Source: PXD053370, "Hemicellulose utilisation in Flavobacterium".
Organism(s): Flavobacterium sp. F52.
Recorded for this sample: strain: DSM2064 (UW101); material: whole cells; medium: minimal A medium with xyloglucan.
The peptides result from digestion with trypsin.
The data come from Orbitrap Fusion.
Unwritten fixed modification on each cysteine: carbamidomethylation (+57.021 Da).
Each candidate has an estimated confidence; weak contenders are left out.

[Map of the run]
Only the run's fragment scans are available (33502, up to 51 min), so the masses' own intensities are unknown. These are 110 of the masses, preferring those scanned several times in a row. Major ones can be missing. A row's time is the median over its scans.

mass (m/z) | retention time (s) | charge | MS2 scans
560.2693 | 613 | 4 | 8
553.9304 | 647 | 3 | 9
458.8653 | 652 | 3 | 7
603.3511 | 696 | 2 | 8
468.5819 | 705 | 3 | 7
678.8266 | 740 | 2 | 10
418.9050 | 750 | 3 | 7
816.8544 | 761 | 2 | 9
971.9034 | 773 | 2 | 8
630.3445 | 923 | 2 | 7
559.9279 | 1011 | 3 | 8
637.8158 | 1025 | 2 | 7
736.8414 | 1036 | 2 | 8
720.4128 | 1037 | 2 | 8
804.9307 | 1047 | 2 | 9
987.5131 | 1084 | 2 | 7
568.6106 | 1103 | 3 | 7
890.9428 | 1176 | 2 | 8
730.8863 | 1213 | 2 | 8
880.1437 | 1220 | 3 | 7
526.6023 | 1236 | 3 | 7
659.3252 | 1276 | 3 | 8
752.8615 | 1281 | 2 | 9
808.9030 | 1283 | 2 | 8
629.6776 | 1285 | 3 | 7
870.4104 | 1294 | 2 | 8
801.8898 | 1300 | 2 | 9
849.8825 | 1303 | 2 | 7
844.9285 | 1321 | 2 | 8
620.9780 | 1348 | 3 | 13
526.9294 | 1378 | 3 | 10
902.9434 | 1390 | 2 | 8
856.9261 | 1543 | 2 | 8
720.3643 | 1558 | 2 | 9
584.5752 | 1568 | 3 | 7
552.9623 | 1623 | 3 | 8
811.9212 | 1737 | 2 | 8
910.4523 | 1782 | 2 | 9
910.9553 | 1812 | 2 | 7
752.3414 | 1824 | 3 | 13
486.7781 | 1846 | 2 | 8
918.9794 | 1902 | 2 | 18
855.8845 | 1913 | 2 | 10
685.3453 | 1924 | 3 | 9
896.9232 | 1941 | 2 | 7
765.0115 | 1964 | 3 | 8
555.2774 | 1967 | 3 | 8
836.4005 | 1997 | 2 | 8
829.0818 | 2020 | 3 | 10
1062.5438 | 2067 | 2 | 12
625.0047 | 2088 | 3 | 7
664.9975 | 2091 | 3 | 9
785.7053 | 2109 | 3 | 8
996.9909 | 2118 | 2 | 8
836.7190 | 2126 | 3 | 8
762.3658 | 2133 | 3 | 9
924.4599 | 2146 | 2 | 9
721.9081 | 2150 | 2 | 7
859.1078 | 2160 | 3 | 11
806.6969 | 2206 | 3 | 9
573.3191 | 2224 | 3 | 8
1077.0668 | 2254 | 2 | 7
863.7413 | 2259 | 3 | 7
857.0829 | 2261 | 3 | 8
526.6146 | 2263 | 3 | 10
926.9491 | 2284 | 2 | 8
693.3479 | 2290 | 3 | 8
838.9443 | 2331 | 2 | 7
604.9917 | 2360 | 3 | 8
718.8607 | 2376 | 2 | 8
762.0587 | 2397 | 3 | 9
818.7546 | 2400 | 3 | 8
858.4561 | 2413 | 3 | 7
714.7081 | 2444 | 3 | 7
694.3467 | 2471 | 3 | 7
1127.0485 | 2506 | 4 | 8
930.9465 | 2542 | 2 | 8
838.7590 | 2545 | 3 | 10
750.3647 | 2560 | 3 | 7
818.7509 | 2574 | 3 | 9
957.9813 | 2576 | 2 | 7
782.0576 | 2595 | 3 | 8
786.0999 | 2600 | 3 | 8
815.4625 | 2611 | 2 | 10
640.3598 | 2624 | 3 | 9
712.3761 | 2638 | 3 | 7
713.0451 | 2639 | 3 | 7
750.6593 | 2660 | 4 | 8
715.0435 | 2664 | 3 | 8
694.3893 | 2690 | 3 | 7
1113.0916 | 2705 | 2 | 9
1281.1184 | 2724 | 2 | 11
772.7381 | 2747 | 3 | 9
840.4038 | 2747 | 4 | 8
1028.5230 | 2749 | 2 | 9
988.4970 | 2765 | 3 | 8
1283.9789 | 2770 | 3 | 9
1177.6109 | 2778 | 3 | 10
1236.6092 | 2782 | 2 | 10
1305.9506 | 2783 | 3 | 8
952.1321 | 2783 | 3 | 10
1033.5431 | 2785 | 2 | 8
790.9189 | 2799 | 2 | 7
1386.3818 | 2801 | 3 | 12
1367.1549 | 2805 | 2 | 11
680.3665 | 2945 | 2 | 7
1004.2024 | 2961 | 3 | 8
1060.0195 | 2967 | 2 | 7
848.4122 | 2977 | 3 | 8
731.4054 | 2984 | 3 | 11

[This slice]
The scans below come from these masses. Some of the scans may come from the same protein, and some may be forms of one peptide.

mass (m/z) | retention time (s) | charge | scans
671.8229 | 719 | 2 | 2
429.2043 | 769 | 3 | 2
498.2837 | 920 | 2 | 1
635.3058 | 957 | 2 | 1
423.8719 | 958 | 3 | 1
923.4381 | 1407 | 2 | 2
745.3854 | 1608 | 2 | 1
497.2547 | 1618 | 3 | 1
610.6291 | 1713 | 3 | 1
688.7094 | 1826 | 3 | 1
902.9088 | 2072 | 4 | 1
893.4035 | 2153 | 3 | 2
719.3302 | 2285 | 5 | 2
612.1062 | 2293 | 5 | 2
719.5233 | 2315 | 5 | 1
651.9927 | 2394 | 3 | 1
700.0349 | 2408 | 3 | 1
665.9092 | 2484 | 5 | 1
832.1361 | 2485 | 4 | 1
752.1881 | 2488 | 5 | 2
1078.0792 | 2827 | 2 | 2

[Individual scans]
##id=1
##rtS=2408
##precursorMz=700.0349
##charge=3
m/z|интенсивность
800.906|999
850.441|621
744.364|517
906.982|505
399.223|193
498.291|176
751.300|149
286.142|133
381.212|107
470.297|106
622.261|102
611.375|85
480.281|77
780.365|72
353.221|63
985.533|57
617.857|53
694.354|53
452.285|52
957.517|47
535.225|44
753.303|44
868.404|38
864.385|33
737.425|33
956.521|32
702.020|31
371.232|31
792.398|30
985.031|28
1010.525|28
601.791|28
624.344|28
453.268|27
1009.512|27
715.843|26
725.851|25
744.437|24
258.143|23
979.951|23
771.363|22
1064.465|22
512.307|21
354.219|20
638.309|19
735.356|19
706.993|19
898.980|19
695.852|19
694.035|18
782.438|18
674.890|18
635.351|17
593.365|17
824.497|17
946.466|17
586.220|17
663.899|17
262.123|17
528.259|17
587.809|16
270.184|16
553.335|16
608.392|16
First choice: EGVLVIGRPIAEIESNMDR
Confidence: almost certain
Assigned peaks: 258.143: a3, 286.142: b3, 381.212: b4-H2O, 399.223: b4, 470.297: a5, 480.281: b5-H2O, 498.291: b5, 535.225: y4, 553.335: b11 2+, 593.365: b6-H2O, 611.375: b6, 617.857: b12 2+, 622.261: y5, 694.035: precursor-H2O 3+, 694.354: precursor-NH3 3+, 735.356: y13-H2O 2+, 744.364: y13 2+, 751.300: y6, 782.438: b15 2+, 792.398: y14-NH3 2+, 800.906: y14 2+, 824.497: b8, 850.441: y15 2+, 864.385: y7, 906.982: y16 2+, 956.521: y17 2+, 985.031: y18 2+, 985.533: y18 2+ isotope, 1064.465: y9

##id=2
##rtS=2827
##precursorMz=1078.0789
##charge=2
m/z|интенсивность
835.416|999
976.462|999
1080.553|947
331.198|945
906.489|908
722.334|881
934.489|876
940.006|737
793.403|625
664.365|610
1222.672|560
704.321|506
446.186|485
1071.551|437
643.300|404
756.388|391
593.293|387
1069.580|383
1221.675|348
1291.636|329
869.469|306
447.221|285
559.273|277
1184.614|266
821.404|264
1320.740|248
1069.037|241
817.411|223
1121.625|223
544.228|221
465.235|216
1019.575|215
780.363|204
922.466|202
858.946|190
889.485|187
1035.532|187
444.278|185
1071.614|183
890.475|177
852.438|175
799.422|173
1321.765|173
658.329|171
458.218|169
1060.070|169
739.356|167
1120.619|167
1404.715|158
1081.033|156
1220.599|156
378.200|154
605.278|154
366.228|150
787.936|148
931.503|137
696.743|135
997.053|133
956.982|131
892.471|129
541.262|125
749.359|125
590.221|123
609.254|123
First choice: YLTSQEIVTTLIEGYISPK
Confidence: almost certain
Assigned peaks: 331.198: y3, 378.200: b3, 444.278: y4, 446.186: internal TSQE, 447.221: b4-H2O, 465.235: b4, 593.293: b5, 664.365: y6, 704.321: b6-H2O, 722.334: b6, 793.403: y7, 817.411: b7-H2O, 835.416: b7, 889.485: y16 2+, 906.489: y8, 931.503: y17-NH3 2+, 934.489: b8, 940.006: y17 2+, 1019.575: y9, 1035.532: b9, 1069.580: precursor-NH3 2+, 1120.619: y10, 1121.625: y10 isotope, 1221.675: y11, 1320.740: y12

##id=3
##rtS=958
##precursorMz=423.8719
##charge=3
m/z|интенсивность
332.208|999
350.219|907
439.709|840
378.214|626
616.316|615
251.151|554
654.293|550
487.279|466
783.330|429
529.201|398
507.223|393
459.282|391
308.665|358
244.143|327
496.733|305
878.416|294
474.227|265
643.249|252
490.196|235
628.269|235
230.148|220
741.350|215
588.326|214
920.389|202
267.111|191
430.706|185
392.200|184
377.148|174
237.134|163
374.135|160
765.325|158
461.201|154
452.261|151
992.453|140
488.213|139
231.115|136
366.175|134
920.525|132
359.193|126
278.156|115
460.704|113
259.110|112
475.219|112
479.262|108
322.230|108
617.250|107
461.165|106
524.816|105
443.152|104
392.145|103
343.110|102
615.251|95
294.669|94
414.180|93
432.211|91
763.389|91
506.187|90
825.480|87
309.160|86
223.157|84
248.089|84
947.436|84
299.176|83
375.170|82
First choice: HLVHEFDNMK
Confidence: almost certain
Assigned peaks: 223.157: a2, 237.134: internal VH, 244.143: b4 2+, 251.151: b2, 267.111: internal HE, 278.156: y2, 308.665: b5 2+, 322.230: a3, 332.208: b3-H2O, 350.219: b3, 366.175: internal VHE, 374.135: internal EFD-H2O, 375.170: y3-NH3, 377.148: internal FDN, 392.145: internal EFD, 392.200: y3, 414.180: internal HEF, 430.706: b7-H2O 2+, 439.709: b7 2+, 459.282: a4, 460.704: y7 2+, 479.262: internal LVHE, 487.279: b4, 488.213: b8-NH3 2+, 490.196: y4-NH3, 496.733: b8 2+, 506.187: internal EFDN, 507.223: y4, 529.201: internal HEFD, 588.326: a5, 616.316: b5, 654.293: y5, 763.389: b6, 765.325: y6-H2O, 783.330: y6, 878.416: b7, 920.389: y7, 992.453: b8

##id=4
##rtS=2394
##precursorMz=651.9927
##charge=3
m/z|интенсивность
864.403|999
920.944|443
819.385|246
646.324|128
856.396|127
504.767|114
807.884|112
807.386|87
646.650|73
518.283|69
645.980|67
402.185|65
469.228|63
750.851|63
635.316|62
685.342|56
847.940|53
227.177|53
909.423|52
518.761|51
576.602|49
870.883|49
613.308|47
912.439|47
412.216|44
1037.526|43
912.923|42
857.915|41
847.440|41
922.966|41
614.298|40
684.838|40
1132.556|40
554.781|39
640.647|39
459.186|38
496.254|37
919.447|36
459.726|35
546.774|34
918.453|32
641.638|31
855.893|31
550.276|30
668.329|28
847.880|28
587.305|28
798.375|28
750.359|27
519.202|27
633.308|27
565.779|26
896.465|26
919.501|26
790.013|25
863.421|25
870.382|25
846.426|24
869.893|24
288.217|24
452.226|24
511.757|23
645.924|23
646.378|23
First choice: LLNNMVHDVVWDEIEK
Confidence: almost certain
Protein: Exopolyphosphatase (ppx, A0A1G5KMU2, Flavobacterium anhuiense)
Assigned peaks: 227.177: b2, 459.726: y7 2+, 469.228: b8 2+, 518.283: y4, 518.761: b9 2+, 576.602: y14 3+, 614.298: y15 3+, 633.308: y5, 635.316: y10 2+, 646.324: precursor-NH3 3+, 684.838: y11 2+, 685.342: y11 2+ isotope, 750.359: y12 2+, 798.375: y13-H2O 2+, 807.386: y13 2+, 807.884: y13 2+ isotope, 819.385: y6, 855.893: y14-NH3 2+, 864.403: y14 2+, 912.439: y15-NH3 2+, 918.453: y7, 919.447: b8-H2O, 920.944: y15 2+, 1132.556: y9

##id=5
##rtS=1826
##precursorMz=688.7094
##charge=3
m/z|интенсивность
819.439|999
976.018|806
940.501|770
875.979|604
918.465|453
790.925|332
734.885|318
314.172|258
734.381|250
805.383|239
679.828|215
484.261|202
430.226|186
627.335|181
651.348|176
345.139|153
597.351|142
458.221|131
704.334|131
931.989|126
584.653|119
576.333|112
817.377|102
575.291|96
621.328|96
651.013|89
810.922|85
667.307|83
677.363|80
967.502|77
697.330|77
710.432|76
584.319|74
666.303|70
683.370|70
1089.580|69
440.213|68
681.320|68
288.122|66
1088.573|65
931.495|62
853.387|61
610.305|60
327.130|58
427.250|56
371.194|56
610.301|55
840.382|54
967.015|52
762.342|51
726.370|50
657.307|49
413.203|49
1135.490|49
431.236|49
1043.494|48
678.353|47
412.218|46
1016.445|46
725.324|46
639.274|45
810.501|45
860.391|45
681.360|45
First choice: IAELGLNSDRADVIIHATR
Confidence: almost certain
Protein: Exopolyphosphatase (ppx, A0A1G5KMU2, Flavobacterium anhuiense)
Assigned peaks: 314.172: b3, 427.250: b4, 484.261: y4, 576.333: y10 2+, 584.319: y16 3+, 584.653: y16 3+ isotope, 597.351: b6, 627.335: y17 3+, 651.013: y18 3+, 651.348: y18 3+ isotope, 677.363: y12 2+, 710.432: y6, 734.381: b14 2+, 734.885: b14 2+ isotope, 790.925: b15 2+, 810.922: y15-NH3 2+, 819.439: y15 2+, 875.979: y16 2+, 931.495: y17-H2O 2+, 931.989: y17-NH3 2+, 940.501: y17 2+, 967.015: y18-H2O 2+, 967.502: y18-NH3 2+, 976.018: y18 2+
Another precursor seems to contribute: SAEGILTENWQK, charge 2, m/z 688.35; its peaks: 345.139: b4, 458.221: b5, 575.291: y4, 704.334: y5, 805.383: y6, 918.465: y7, 1088.573: y9

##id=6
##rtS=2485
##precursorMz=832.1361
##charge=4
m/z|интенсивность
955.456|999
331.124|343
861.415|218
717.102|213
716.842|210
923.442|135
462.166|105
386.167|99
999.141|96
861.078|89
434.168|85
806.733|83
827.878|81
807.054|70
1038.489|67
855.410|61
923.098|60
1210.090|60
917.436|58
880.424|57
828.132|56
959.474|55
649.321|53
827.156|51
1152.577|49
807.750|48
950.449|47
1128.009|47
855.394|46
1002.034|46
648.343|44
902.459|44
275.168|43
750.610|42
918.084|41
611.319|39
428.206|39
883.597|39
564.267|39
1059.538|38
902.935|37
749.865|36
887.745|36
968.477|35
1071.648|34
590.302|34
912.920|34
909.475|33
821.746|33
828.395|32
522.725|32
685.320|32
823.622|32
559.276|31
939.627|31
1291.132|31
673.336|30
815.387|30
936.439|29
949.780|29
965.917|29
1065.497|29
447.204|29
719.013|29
First choice: SENMPWYDGQTVLEHLEGLHSHDVFEAGK
Confidence: highly likely
Assigned peaks: 275.168: y3, 331.124: b3, 434.168: a4, 447.204: internal PWY, 462.166: b4, 559.276: y15 3+, 806.733: y22 3+, 827.878: precursor-NH3 4+, 828.132: precursor-NH3 4+ isotope, 861.078: y23 3+, 861.415: y23 3+ isotope, 902.935: y16 2+, 923.098: y24 3+, 955.456: y25 3+, 959.474: y17 2+, 999.141: y26 3+, 1059.538: y19 2+, 1291.132: y23 2+

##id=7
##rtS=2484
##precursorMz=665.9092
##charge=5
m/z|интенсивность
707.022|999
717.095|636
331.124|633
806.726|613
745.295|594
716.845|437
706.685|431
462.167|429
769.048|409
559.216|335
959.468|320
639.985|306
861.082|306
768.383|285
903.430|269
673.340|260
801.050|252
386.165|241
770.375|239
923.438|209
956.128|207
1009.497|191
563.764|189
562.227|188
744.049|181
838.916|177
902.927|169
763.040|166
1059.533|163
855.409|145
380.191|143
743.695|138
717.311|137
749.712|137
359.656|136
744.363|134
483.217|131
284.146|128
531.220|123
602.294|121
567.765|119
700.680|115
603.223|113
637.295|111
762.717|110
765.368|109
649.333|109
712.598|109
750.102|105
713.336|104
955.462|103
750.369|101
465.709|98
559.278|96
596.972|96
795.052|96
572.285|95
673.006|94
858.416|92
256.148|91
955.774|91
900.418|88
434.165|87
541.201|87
The same neutral mass as scan 6, in a different charge state and at about the same time. The peaks in common include scan 6's b4, y15 3+, y16 2+, y17 2+, y19 2+, y22 3+, y23 3+ and y25 3+.
First choice: SENMPWYDGQTVLEHLEGLHSHDVFEAGK
Confidence: almost certain
Assigned peaks: 331.124: b3, 380.191: internal LEH, 462.167: b4, 531.220: a5, 541.201: b5-H2O, 559.216: b5, 559.278: y15 3+, 562.227: internal PWYD, 563.764: y10 2+, 602.294: y16 3+, 639.985: y17 3+, 673.006: y18 3+, 706.685: y19 3+, 707.022: y19 3+ isotope, 713.336: y13 2+, 745.295: b6, 765.368: y7, 768.383: y21 3+, 806.726: y22 3+, 861.082: y23 3+, 902.927: y16 2+, 903.430: y16 2+ isotope, 955.462: y25 3+, 959.468: y17 2+, 1059.533: y19 2+

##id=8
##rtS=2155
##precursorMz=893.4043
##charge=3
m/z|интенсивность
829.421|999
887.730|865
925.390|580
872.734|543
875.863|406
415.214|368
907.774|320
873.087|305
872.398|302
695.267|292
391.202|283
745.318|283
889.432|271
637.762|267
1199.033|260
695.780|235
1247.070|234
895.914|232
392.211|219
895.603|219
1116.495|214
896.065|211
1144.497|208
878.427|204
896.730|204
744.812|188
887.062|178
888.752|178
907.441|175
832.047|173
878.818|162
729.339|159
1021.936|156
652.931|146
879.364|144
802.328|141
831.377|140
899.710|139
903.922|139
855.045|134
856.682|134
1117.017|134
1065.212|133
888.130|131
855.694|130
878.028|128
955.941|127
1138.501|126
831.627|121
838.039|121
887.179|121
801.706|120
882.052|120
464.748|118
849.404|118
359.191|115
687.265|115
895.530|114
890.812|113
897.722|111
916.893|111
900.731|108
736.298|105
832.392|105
First choice: WPYDYSNPNHDVDFVPQNVPM(ox)K
Confidence: highly likely
Protein: Cytochrome c oxidase subunit 1 (coxN, A0A1G5AK85, Flavobacterium anhuiense)
Assigned peaks: 391.202: y3, 415.214: y7 2+, 464.748: y8 2+, 637.762: b10 2+, 695.267: b11 2+, 736.298: b12-NH3 2+, 744.812: b12 2+, 745.318: b12 2+ isotope, 802.328: b13 2+, 829.421: y7, 831.377: y21 3+, 875.863: b14 2+, 887.730: precursor-NH3 3+, 916.893: b15-NH3 2+, 925.390: b15 2+, 1116.495: y19 2+, 1144.497: b19 2+

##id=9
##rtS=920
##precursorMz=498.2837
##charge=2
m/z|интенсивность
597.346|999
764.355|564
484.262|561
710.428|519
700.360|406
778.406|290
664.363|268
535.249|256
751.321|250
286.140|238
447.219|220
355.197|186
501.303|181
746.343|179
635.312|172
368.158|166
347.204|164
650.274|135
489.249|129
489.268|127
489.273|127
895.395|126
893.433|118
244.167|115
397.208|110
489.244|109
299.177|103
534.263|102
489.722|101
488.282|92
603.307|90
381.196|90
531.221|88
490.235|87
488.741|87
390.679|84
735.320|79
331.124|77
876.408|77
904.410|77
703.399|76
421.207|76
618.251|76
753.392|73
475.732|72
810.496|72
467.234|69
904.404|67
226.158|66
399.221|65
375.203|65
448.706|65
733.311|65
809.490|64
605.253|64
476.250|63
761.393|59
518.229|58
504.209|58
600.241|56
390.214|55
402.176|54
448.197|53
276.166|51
First choice: ADVIIHATR
Confidence: almost certain
Protein: Exopolyphosphatase (ppx, A0A1G5KMU2, Flavobacterium anhuiense)
Assigned peaks: 276.166: y2, 286.140: b3, 299.177: y5 2+, 347.204: y3, 399.221: b4, 467.234: y4-NH3, 484.262: y4, 489.273: precursor-H2O 2+, 597.346: y5, 710.428: y6, 809.490: y7

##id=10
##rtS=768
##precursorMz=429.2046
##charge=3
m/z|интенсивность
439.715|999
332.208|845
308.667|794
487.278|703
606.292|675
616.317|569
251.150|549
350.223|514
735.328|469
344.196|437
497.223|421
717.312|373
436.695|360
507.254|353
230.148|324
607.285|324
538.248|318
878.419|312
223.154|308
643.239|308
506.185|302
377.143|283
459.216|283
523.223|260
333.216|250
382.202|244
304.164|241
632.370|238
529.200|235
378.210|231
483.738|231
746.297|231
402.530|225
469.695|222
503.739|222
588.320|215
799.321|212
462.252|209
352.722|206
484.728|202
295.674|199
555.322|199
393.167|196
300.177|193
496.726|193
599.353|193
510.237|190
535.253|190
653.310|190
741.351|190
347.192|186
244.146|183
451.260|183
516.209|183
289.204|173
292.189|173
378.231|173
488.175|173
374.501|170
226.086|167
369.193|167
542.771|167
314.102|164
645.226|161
Compared with scan 3, this peptide measures about 16.00 Da heavier. Recurring here: that scan's b3, b4, b4 2+, b5, b5 2+, b7, b7 2+ and b8 2+. Shifted by that mass: that scan's y4 to 523.223, y6 to 799.321.
First choice: HLVHEFDNM(ox)K
Confidence: almost certain
Assigned peaks: 223.154: a2, 244.146: b4 2+, 251.150: b2, 308.667: b5 2+, 332.208: b3-H2O, 344.196: y3-CH4SO, 350.223: b3, 382.202: b6 2+, 439.715: b7 2+, 487.278: b4, 496.726: b8 2+, 506.185: y4-NH3, 523.223: y4, 606.292: y5-CH4SO, 616.317: b5, 799.321: y6, 878.419: b7

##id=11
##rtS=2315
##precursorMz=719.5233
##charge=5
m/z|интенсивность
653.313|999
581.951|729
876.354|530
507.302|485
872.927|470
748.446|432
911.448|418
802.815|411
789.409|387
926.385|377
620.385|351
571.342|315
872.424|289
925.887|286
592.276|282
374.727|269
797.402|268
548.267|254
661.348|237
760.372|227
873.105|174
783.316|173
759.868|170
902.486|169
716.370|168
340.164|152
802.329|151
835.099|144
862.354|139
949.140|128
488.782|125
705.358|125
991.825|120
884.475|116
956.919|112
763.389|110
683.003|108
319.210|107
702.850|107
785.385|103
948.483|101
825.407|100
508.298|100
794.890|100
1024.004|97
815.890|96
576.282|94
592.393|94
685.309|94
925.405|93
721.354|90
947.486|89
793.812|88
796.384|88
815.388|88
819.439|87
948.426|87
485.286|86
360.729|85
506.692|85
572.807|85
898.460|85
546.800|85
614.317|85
First choice: WPYDYSN(deam)PNHDVDFVPQNVPMKEGEEVLHH
Confidence: less likely
Also possible: WPYDYSNPN(deam)HDVDFVPQNVPMKEGEEVLHH, less likely
Too few site-determining ions to place the modification firmly.
Protein: Cytochrome c oxidase subunit 1 (coxN, A0A1G5AK85, Flavobacterium anhuiense), if the peptide is right
Assigned peaks (top candidate): 581.951: y15 3+, 653.313: y11 2+, 702.850: y12 2+, 759.868: y13 2+, 760.372: y13 2+ isotope, 793.812: b13-H2O 2+, 802.815: b13 2+, 815.388: y14-NH3 2+, 815.890: y14-NH3 2+ isotope, 872.424: y15 2+, 872.927: y15 2+ isotope, 876.354: b14 2+, 925.405: b23 3+, 925.887: b15 2+, 926.385: b15 2+ isotope

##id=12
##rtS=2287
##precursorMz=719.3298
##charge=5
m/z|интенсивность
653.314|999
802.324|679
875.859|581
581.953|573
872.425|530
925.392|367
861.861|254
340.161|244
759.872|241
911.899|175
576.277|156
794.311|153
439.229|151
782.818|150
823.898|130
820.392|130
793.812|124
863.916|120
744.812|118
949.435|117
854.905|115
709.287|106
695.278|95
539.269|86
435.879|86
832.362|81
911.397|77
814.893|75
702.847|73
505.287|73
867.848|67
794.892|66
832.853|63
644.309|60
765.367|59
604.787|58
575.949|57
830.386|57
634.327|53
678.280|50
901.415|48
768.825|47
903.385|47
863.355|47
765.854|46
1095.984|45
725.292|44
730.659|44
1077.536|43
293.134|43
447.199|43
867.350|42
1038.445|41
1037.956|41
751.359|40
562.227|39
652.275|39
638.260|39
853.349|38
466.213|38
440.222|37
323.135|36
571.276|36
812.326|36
Relative to scan 8, the neutral mass is about 914.42 Da heavier. The peaks in common include scan 8's b11 2+, b12 2+, b13 2+, b14 2+ and b15 2+. Moved by the same mass, divided by the ion's charge: that scan's y7 2+ to 872.425 (y15 2+ here).
First choice: WPYDYSNPNHDVDFVPQNVPMKEGEEVLHH
Confidence: almost certain
Protein: Cytochrome c oxidase subunit 1 (coxN, A0A1G5AK85, Flavobacterium anhuiense)
Assigned peaks: 293.134: y2, 340.161: internal PQN, 435.879: y11 3+, 439.229: internal VPQN, 447.199: b3, 466.213: y8-H2O 2+, 505.287: y4, 539.269: y9 2+, 562.227: b4, 581.953: y15 3+, 604.787: y10 2+, 634.327: y5, 644.309: y11-H2O 2+, 653.314: y11 2+, 678.280: internal PNHDVD, 695.278: b11 2+, 702.847: y12 2+, 725.292: b5, 744.812: b12 2+, 751.359: y13-NH3 2+, 759.872: y13 2+, 793.812: b13-NH3 2+, 794.311: b6-H2O, 802.324: b13 2+, 812.326: b6, 814.893: y14-H2O 2+, 820.392: y7, 823.898: y14 2+, 863.916: y15-NH3 2+, 867.350: b14-NH3 2+, 867.848: b14-NH3 2+ isotope, 872.425: y15 2+, 875.859: b14 2+, 925.392: b15 2+, 949.435: y8, 1037.956: b17 2+, 1077.536: y9

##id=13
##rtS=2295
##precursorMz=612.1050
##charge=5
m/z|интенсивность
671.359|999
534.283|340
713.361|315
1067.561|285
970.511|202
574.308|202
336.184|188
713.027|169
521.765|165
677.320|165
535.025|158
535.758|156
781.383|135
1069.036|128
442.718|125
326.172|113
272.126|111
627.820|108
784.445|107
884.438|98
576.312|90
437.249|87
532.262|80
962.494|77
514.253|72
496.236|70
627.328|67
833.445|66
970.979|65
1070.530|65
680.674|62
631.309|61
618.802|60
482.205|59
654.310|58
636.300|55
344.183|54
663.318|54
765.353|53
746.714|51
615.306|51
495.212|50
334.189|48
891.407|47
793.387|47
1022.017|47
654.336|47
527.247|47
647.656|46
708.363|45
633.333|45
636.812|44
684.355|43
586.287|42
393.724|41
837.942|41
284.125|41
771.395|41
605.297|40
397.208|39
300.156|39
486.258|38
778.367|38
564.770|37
First choice: STTLEWTTPVEHIHGNWPGEIPHVYR
Confidence: almost certain
Protein: Cytochrome c oxidase subunit 1 (coxN, A0A1G5AK85, Flavobacterium anhuiense)
Assigned peaks: 272.126: b3-H2O, 284.125: internal PGE, 300.156: internal TTP, 326.172: internal PVE, 334.189: internal PHV, 336.184: y5 2+, 344.183: internal TLE, 397.208: internal PGEI, 437.249: y3, 495.212: internal HGNW, 514.253: b5-H2O, 532.262: b5, 534.283: y9 2+, 574.308: y4, 576.312: internal PVEHI, 618.802: y10-NH3 2+, 627.328: y10 2+, 647.656: y16 3+, 654.336: y5-NH3, 671.359: y5, 680.674: y17 3+, 684.355: y11 2+, 713.027: y18 3+, 713.361: y18 3+ isotope, 746.714: y19 3+, 781.383: y13 2+, 784.445: y6, 970.511: y8, 970.979: y16 2+, 1067.561: y9, 1069.036: y18 2+

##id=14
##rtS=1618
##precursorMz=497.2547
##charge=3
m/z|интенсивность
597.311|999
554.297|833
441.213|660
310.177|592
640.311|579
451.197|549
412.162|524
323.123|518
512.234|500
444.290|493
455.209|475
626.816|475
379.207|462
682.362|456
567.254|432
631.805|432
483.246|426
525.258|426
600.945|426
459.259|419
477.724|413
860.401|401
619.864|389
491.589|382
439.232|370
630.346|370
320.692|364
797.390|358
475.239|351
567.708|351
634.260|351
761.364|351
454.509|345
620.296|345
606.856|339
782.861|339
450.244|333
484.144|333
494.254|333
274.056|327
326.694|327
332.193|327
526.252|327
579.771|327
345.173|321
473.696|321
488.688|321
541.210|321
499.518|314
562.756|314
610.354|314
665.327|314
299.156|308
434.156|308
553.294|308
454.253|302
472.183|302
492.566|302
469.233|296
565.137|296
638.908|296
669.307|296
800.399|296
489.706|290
First choice: LQHAFPNQLMYK
Confidence: highly likely
Assigned peaks: 299.156: b5 2+, 310.177: y2, 379.207: b3, 441.213: y3, 450.244: b4, 554.297: y4, 597.311: b5, 665.327: y5-NH3, 682.362: y5

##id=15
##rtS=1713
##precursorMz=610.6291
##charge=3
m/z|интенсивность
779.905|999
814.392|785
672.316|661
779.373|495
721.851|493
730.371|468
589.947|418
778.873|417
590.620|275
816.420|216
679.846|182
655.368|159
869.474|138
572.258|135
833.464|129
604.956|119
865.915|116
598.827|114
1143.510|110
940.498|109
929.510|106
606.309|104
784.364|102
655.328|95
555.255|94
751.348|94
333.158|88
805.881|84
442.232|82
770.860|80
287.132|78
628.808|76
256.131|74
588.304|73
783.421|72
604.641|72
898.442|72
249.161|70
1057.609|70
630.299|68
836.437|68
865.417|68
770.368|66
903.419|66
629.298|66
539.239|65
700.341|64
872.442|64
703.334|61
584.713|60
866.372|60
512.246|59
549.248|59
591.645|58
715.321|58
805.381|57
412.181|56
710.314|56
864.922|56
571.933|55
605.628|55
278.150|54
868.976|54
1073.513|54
First choice: TTANVSLDMDKVNYMK
Confidence: almost certain
Assigned peaks: 256.131: b3-H2O, 278.150: y2, 287.132: internal TAN, 555.255: y4, 572.258: y9 2+, 604.956: precursor-NH3 3+, 628.808: y10 2+, 672.316: y11 2+, 721.851: y12 2+, 770.368: y13-NH3 2+, 778.873: y13 2+, 779.373: y13 2+ isotope, 805.381: y14-H2O 2+, 805.881: y14-NH3 2+, 814.392: y14 2+, 864.922: y15 2+, 865.417: y15 2+ isotope, 865.915: y15 2+ 2nd isotope, 1143.510: y9

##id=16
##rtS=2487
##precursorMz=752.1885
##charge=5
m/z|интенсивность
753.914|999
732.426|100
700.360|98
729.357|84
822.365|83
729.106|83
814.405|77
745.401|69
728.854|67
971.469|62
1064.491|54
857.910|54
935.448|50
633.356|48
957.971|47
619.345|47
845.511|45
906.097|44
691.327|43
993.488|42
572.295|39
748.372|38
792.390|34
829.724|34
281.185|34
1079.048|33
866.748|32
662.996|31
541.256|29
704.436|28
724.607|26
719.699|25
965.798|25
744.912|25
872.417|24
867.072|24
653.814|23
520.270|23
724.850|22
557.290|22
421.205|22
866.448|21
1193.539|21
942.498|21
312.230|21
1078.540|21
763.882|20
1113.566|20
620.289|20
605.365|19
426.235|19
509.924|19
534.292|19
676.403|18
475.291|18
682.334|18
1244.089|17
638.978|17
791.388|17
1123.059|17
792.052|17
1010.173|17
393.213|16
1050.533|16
First choice: IVVYSGILPVTQDESGLATVMGHEVSHALANHGAQR
Confidence: almost certain
Assigned peaks: 312.230: b3, 421.205: internal YSGI, 426.235: internal PVTQ, 475.291: b4, 541.256: internal PVTQD, 572.295: y11-H2O 2+, 619.345: b6, 638.978: y18 3+, 682.334: y6, 700.360: y20 3+, 704.436: a7, 732.426: b7, 748.372: y22 3+, 763.882: y14 2+, 791.388: y23 3+, 792.390: y15 2+, 829.724: y24 3+, 845.511: b8, 857.910: y16 2+, 866.448: y8, 872.417: y25 3+, 906.097: y26 3+, 957.971: y18 2+, 971.469: y28 3+, 993.488: y19 2+, 1078.540: y21 2+, 1079.048: y21 2+ isotope, 1244.089: y24 2+

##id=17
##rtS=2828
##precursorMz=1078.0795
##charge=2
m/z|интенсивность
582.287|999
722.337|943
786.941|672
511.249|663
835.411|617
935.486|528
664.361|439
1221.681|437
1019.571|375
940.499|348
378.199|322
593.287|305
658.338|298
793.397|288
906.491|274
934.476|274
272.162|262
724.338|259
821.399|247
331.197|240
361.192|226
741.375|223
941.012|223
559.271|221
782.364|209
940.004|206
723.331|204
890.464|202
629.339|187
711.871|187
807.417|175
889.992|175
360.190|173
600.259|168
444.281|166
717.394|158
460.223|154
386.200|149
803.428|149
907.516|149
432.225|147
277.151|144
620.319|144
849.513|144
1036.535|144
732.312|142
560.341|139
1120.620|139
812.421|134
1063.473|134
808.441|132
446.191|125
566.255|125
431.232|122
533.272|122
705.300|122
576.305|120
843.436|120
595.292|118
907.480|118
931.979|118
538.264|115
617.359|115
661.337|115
The same precursor as scan 2 and at about the same time. Recurring here: that scan's y4, y6, y7, y8, y9, y10, y11 and y17 2+.
First choice: YLTSQEIVTTLIEGYISPK
Confidence: almost certain
Assigned peaks: 277.151: b2, 331.197: y3, 360.190: b3-H2O, 378.199: b3, 444.281: y4, 593.287: b5, 664.361: y6, 705.300: b6-NH3, 722.337: b6, 793.397: y7, 807.417: a7, 835.411: b7, 906.491: y8, 934.476: b8, 940.004: y17 2+, 940.499: y17 2+ isotope, 1019.571: y9, 1120.620: y10, 1221.681: y11

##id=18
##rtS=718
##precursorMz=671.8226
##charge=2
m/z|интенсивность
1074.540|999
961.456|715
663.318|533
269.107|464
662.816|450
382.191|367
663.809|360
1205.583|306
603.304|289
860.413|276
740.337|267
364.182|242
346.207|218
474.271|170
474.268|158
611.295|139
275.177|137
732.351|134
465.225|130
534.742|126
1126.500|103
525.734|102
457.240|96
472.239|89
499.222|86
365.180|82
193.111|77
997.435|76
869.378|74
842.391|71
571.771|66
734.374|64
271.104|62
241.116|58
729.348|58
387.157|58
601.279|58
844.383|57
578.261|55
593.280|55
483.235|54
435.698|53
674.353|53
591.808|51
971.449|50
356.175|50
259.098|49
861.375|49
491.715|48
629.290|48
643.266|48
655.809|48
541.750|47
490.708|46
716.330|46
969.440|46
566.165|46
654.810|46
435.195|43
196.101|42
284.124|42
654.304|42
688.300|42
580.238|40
First choice: HMLTQEEQAGAK
Confidence: almost certain
Protein: Peptidase, membrane zinc metallopeptidase (NU08_1568, A0A444W041, Flavobacterium anhuiense)
Assigned peaks: 241.116: a2, 269.107: b2, 346.207: y4, 364.182: b3-H2O, 382.191: b3, 435.195: b7 2+, 457.240: y5-NH3, 465.225: b4-H2O, 472.239: internal LTQE, 474.268: y5, 483.235: b4, 490.708: b8-NH3 2+, 499.222: b8 2+, 525.734: b9-H2O 2+, 534.742: b9 2+, 593.280: b5-H2O, 603.304: y6, 611.295: b5, 662.816: precursor-H2O 2+, 663.318: precursor-NH3 2+, 732.351: y7, 740.337: b6, 842.391: y8-H2O, 860.413: y8, 869.378: b7, 961.456: y9, 969.440: a8, 997.435: b8, 1074.540: y10, 1205.583: y11

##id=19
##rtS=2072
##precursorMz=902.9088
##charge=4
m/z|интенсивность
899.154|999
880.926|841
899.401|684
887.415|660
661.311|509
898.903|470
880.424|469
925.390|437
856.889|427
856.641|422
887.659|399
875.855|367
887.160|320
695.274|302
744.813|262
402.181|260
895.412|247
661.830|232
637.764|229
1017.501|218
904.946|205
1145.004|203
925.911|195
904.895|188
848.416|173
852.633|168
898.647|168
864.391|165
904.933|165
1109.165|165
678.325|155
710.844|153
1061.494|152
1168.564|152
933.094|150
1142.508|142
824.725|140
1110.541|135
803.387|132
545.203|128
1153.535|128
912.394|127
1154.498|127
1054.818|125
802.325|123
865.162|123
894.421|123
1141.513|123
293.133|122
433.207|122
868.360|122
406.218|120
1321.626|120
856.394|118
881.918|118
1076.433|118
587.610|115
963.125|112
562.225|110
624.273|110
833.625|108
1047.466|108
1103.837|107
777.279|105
Against scan 12, this peptide measures about 15.99 Da heavier. The peaks in common include scan 12's b4, b11 2+, b12 2+, b13 2+, b14 2+, b15 2+ and y2. Shifted by that mass, divided by the ion's charge: scan 12's y11 2+ to 661.311, y12 2+ to 710.844, y15 2+ to 880.424.
First choice: WPYDYSNPNHDVDFVPQNVPM(ox)KEGEEVLHH
Confidence: almost certain
Protein: Cytochrome c oxidase subunit 1 (coxN, A0A1G5AK85, Flavobacterium anhuiense)
Assigned peaks: 293.133: y2, 406.218: y3, 562.225: b4, 637.764: b10 2+, 661.311: y11 2+, 695.274: b11 2+, 710.844: y12 2+, 744.813: b12 2+, 802.325: b13 2+, 824.725: y21 3+, 856.394: y29 4+, 856.641: y29 4+ isotope, 856.889: y29 4+ 2nd isotope, 875.855: b14 2+, 880.424: y15 2+, 880.926: y15 2+ isotope, 898.647: precursor-NH3 4+, 898.903: precursor-NH3 4+ isotope, 899.154: precursor-NH3 4+ 2nd isotope, 899.401: precursor-NH3 4+ 3rd isotope, 925.390: b15 2+, 933.094: y24 3+, 1054.818: y27 3+, 1109.165: y28 3+, 1110.541: y19 2+, 1141.513: y29 3+, 1321.626: y11

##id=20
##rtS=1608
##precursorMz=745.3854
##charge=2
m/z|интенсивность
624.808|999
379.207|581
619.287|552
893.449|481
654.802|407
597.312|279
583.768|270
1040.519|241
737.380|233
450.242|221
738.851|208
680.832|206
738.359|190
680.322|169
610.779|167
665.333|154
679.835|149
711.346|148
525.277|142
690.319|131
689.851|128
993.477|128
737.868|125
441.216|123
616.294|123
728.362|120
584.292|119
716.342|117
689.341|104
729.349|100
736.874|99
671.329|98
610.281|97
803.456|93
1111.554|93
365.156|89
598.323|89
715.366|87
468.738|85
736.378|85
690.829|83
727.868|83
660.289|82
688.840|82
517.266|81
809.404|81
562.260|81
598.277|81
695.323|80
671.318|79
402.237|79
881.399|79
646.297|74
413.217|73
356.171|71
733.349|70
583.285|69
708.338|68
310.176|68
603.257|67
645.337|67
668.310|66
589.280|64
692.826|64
Same neutral mass as scan 14, at another charge and at about the same time. Shared peaks include that scan's b3, b4, b5, y2 and y3.
First choice: LQHAFPNQLMYK
Confidence: almost certain
Assigned peaks: 310.176: y2, 356.171: internal HAF, 379.207: b3, 441.216: y3, 450.242: b4, 468.738: b8 2+, 525.277: b9 2+, 597.312: b5, 616.294: y10-NH3 2+, 624.808: y10 2+, 665.333: y5-NH3, 680.322: y11-NH3 2+, 688.840: y11 2+, 689.341: y11 2+ isotope, 736.378: precursor-H2O 2+, 736.874: precursor-NH3 2+, 893.449: y7, 1040.519: y8, 1111.554: y9

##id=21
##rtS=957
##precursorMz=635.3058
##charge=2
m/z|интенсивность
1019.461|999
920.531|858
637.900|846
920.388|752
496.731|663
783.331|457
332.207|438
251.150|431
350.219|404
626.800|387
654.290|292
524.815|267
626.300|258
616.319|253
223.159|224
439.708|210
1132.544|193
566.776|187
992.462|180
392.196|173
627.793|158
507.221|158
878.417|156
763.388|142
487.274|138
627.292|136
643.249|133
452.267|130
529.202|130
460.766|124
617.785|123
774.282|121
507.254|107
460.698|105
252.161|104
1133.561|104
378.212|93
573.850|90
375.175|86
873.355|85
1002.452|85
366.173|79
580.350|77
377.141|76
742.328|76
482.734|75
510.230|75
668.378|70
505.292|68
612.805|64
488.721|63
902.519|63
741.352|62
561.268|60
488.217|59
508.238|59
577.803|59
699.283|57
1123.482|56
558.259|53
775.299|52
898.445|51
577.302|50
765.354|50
Same neutral mass as scan 3, in a different charge state and at about the same time. Shared peaks include scan 3's b8, b8 2+, y3, y4, y5, y6, y7 and y7 2+.
First choice: HLVHEFDNMK
Confidence: almost certain
Assigned peaks: 223.159: a2, 251.150: b2, 332.207: b3-H2O, 350.219: b3, 375.175: y3-NH3, 392.196: y3, 439.708: b7 2+, 460.698: y7 2+, 487.274: b4, 488.217: b8-NH3 2+, 488.721: b8-NH3 2+ isotope, 496.731: b8 2+, 507.221: y4, 510.230: y8 2+, 529.202: internal HEFD, 558.259: y9-NH3 2+, 566.776: y9 2+, 616.319: b5, 626.300: precursor-H2O 2+, 626.800: precursor-NH3 2+, 654.290: y5, 763.388: b6, 783.331: y6, 878.417: b7, 920.388: y7, 992.462: b8, 1019.461: y8, 1123.482: b9, 1132.544: y9

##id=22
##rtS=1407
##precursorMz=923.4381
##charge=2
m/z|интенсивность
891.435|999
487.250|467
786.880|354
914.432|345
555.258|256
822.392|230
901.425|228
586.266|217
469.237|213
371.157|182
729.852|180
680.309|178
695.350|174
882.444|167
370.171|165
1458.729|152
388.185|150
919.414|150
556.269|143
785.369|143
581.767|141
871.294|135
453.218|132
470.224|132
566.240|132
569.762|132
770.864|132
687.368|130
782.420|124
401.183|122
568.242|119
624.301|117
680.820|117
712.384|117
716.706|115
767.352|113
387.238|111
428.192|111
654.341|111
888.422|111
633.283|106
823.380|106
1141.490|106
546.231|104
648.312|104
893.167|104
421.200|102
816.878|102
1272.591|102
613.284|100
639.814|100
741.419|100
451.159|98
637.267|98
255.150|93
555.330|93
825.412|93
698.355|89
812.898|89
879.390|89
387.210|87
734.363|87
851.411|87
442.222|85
Relative to scan 15, the neutral mass is about 16.00 Da heavier. Recurring here: that scan's y4. Shifted by that mass, divided by the ion's charge: that scan's y11 2+ to 680.309, y12 2+ to 729.852, y13 2+ to 786.880, y14 2+ to 822.392.
First choice: TTANVSLDM(ox)DKVNYMK
Confidence: almost certain
Assigned peaks: 370.171: b4-H2O, 371.157: b4-NH3, 388.185: b4, 469.237: b5-H2O, 470.224: b5-NH3, 487.250: b5, 555.258: y4, 556.269: b6-H2O, 680.309: y11 2+, 687.368: b7, 729.852: y12 2+, 782.420: y6, 785.369: b8-NH3, 786.880: y13 2+, 822.392: y14 2+, 891.435: precursor-CH4SO 2+, 914.432: precursor-H2O 2+, 1141.490: y9-H2O, 1272.591: y10

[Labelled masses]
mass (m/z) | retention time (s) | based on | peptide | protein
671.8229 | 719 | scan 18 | HMLTQEEQAGAK | Peptidase, membrane zinc metallopeptidase (A0A444W041)
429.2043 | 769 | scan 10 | HLVHEFDNM(ox)K | -
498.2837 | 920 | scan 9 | ADVIIHATR | ppx
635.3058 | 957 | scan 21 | HLVHEFDNMK | -
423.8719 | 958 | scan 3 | HLVHEFDNMK | -
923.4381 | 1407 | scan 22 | TTANVSLDM(ox)DKVNYMK | -
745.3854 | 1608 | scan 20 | LQHAFPNQLMYK | -
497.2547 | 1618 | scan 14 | LQHAFPNQLMYK | -
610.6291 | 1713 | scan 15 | TTANVSLDMDKVNYMK | -
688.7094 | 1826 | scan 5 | IAELGLNSDRADVIIHATR | ppx
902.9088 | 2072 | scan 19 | WPYDYSNPNHDVDFVPQNVPM(ox)KEGEEVLHH | coxN
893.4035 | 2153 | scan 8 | WPYDYSNPNHDVDFVPQNVPM(ox)K | coxN
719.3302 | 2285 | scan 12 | WPYDYSNPNHDVDFVPQNVPMKEGEEVLHH | coxN
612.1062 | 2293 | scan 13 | STTLEWTTPVEHIHGNWPGEIPHVYR | coxN
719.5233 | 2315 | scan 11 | WPYDYSN(deam)PNHDVDFVPQNVPMKEGEEVLHH (only a guess) | coxN, if the peptide is right
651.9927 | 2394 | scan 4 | LLNNMVHDVVWDEIEK | ppx
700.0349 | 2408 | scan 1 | EGVLVIGRPIAEIESNMDR | -
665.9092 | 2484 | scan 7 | SENMPWYDGQTVLEHLEGLHSHDVFEAGK | -
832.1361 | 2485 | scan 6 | SENMPWYDGQTVLEHLEGLHSHDVFEAGK | -
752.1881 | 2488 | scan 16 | IVVYSGILPVTQDESGLATVMGHEVSHALANHGAQR | -
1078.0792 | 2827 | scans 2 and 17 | YLTSQEIVTTLIEGYISPK | -

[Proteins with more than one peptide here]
- Scans 4, 5 and 9: 3 peptides of Exopolyphosphatase (ppx, A0A1G5KMU2, Flavobacterium anhuiense). These scans cover residues 172-187 and 244-262 of its 296 residues.
- Scans 8, 12, 13 and 19: 3 peptides of Cytochrome c oxidase subunit 1 (coxN, A0A1G5AK85, Flavobacterium anhuiense). These scans cover residues 545-600 of its 600 residues. Scan 11 may belong here too.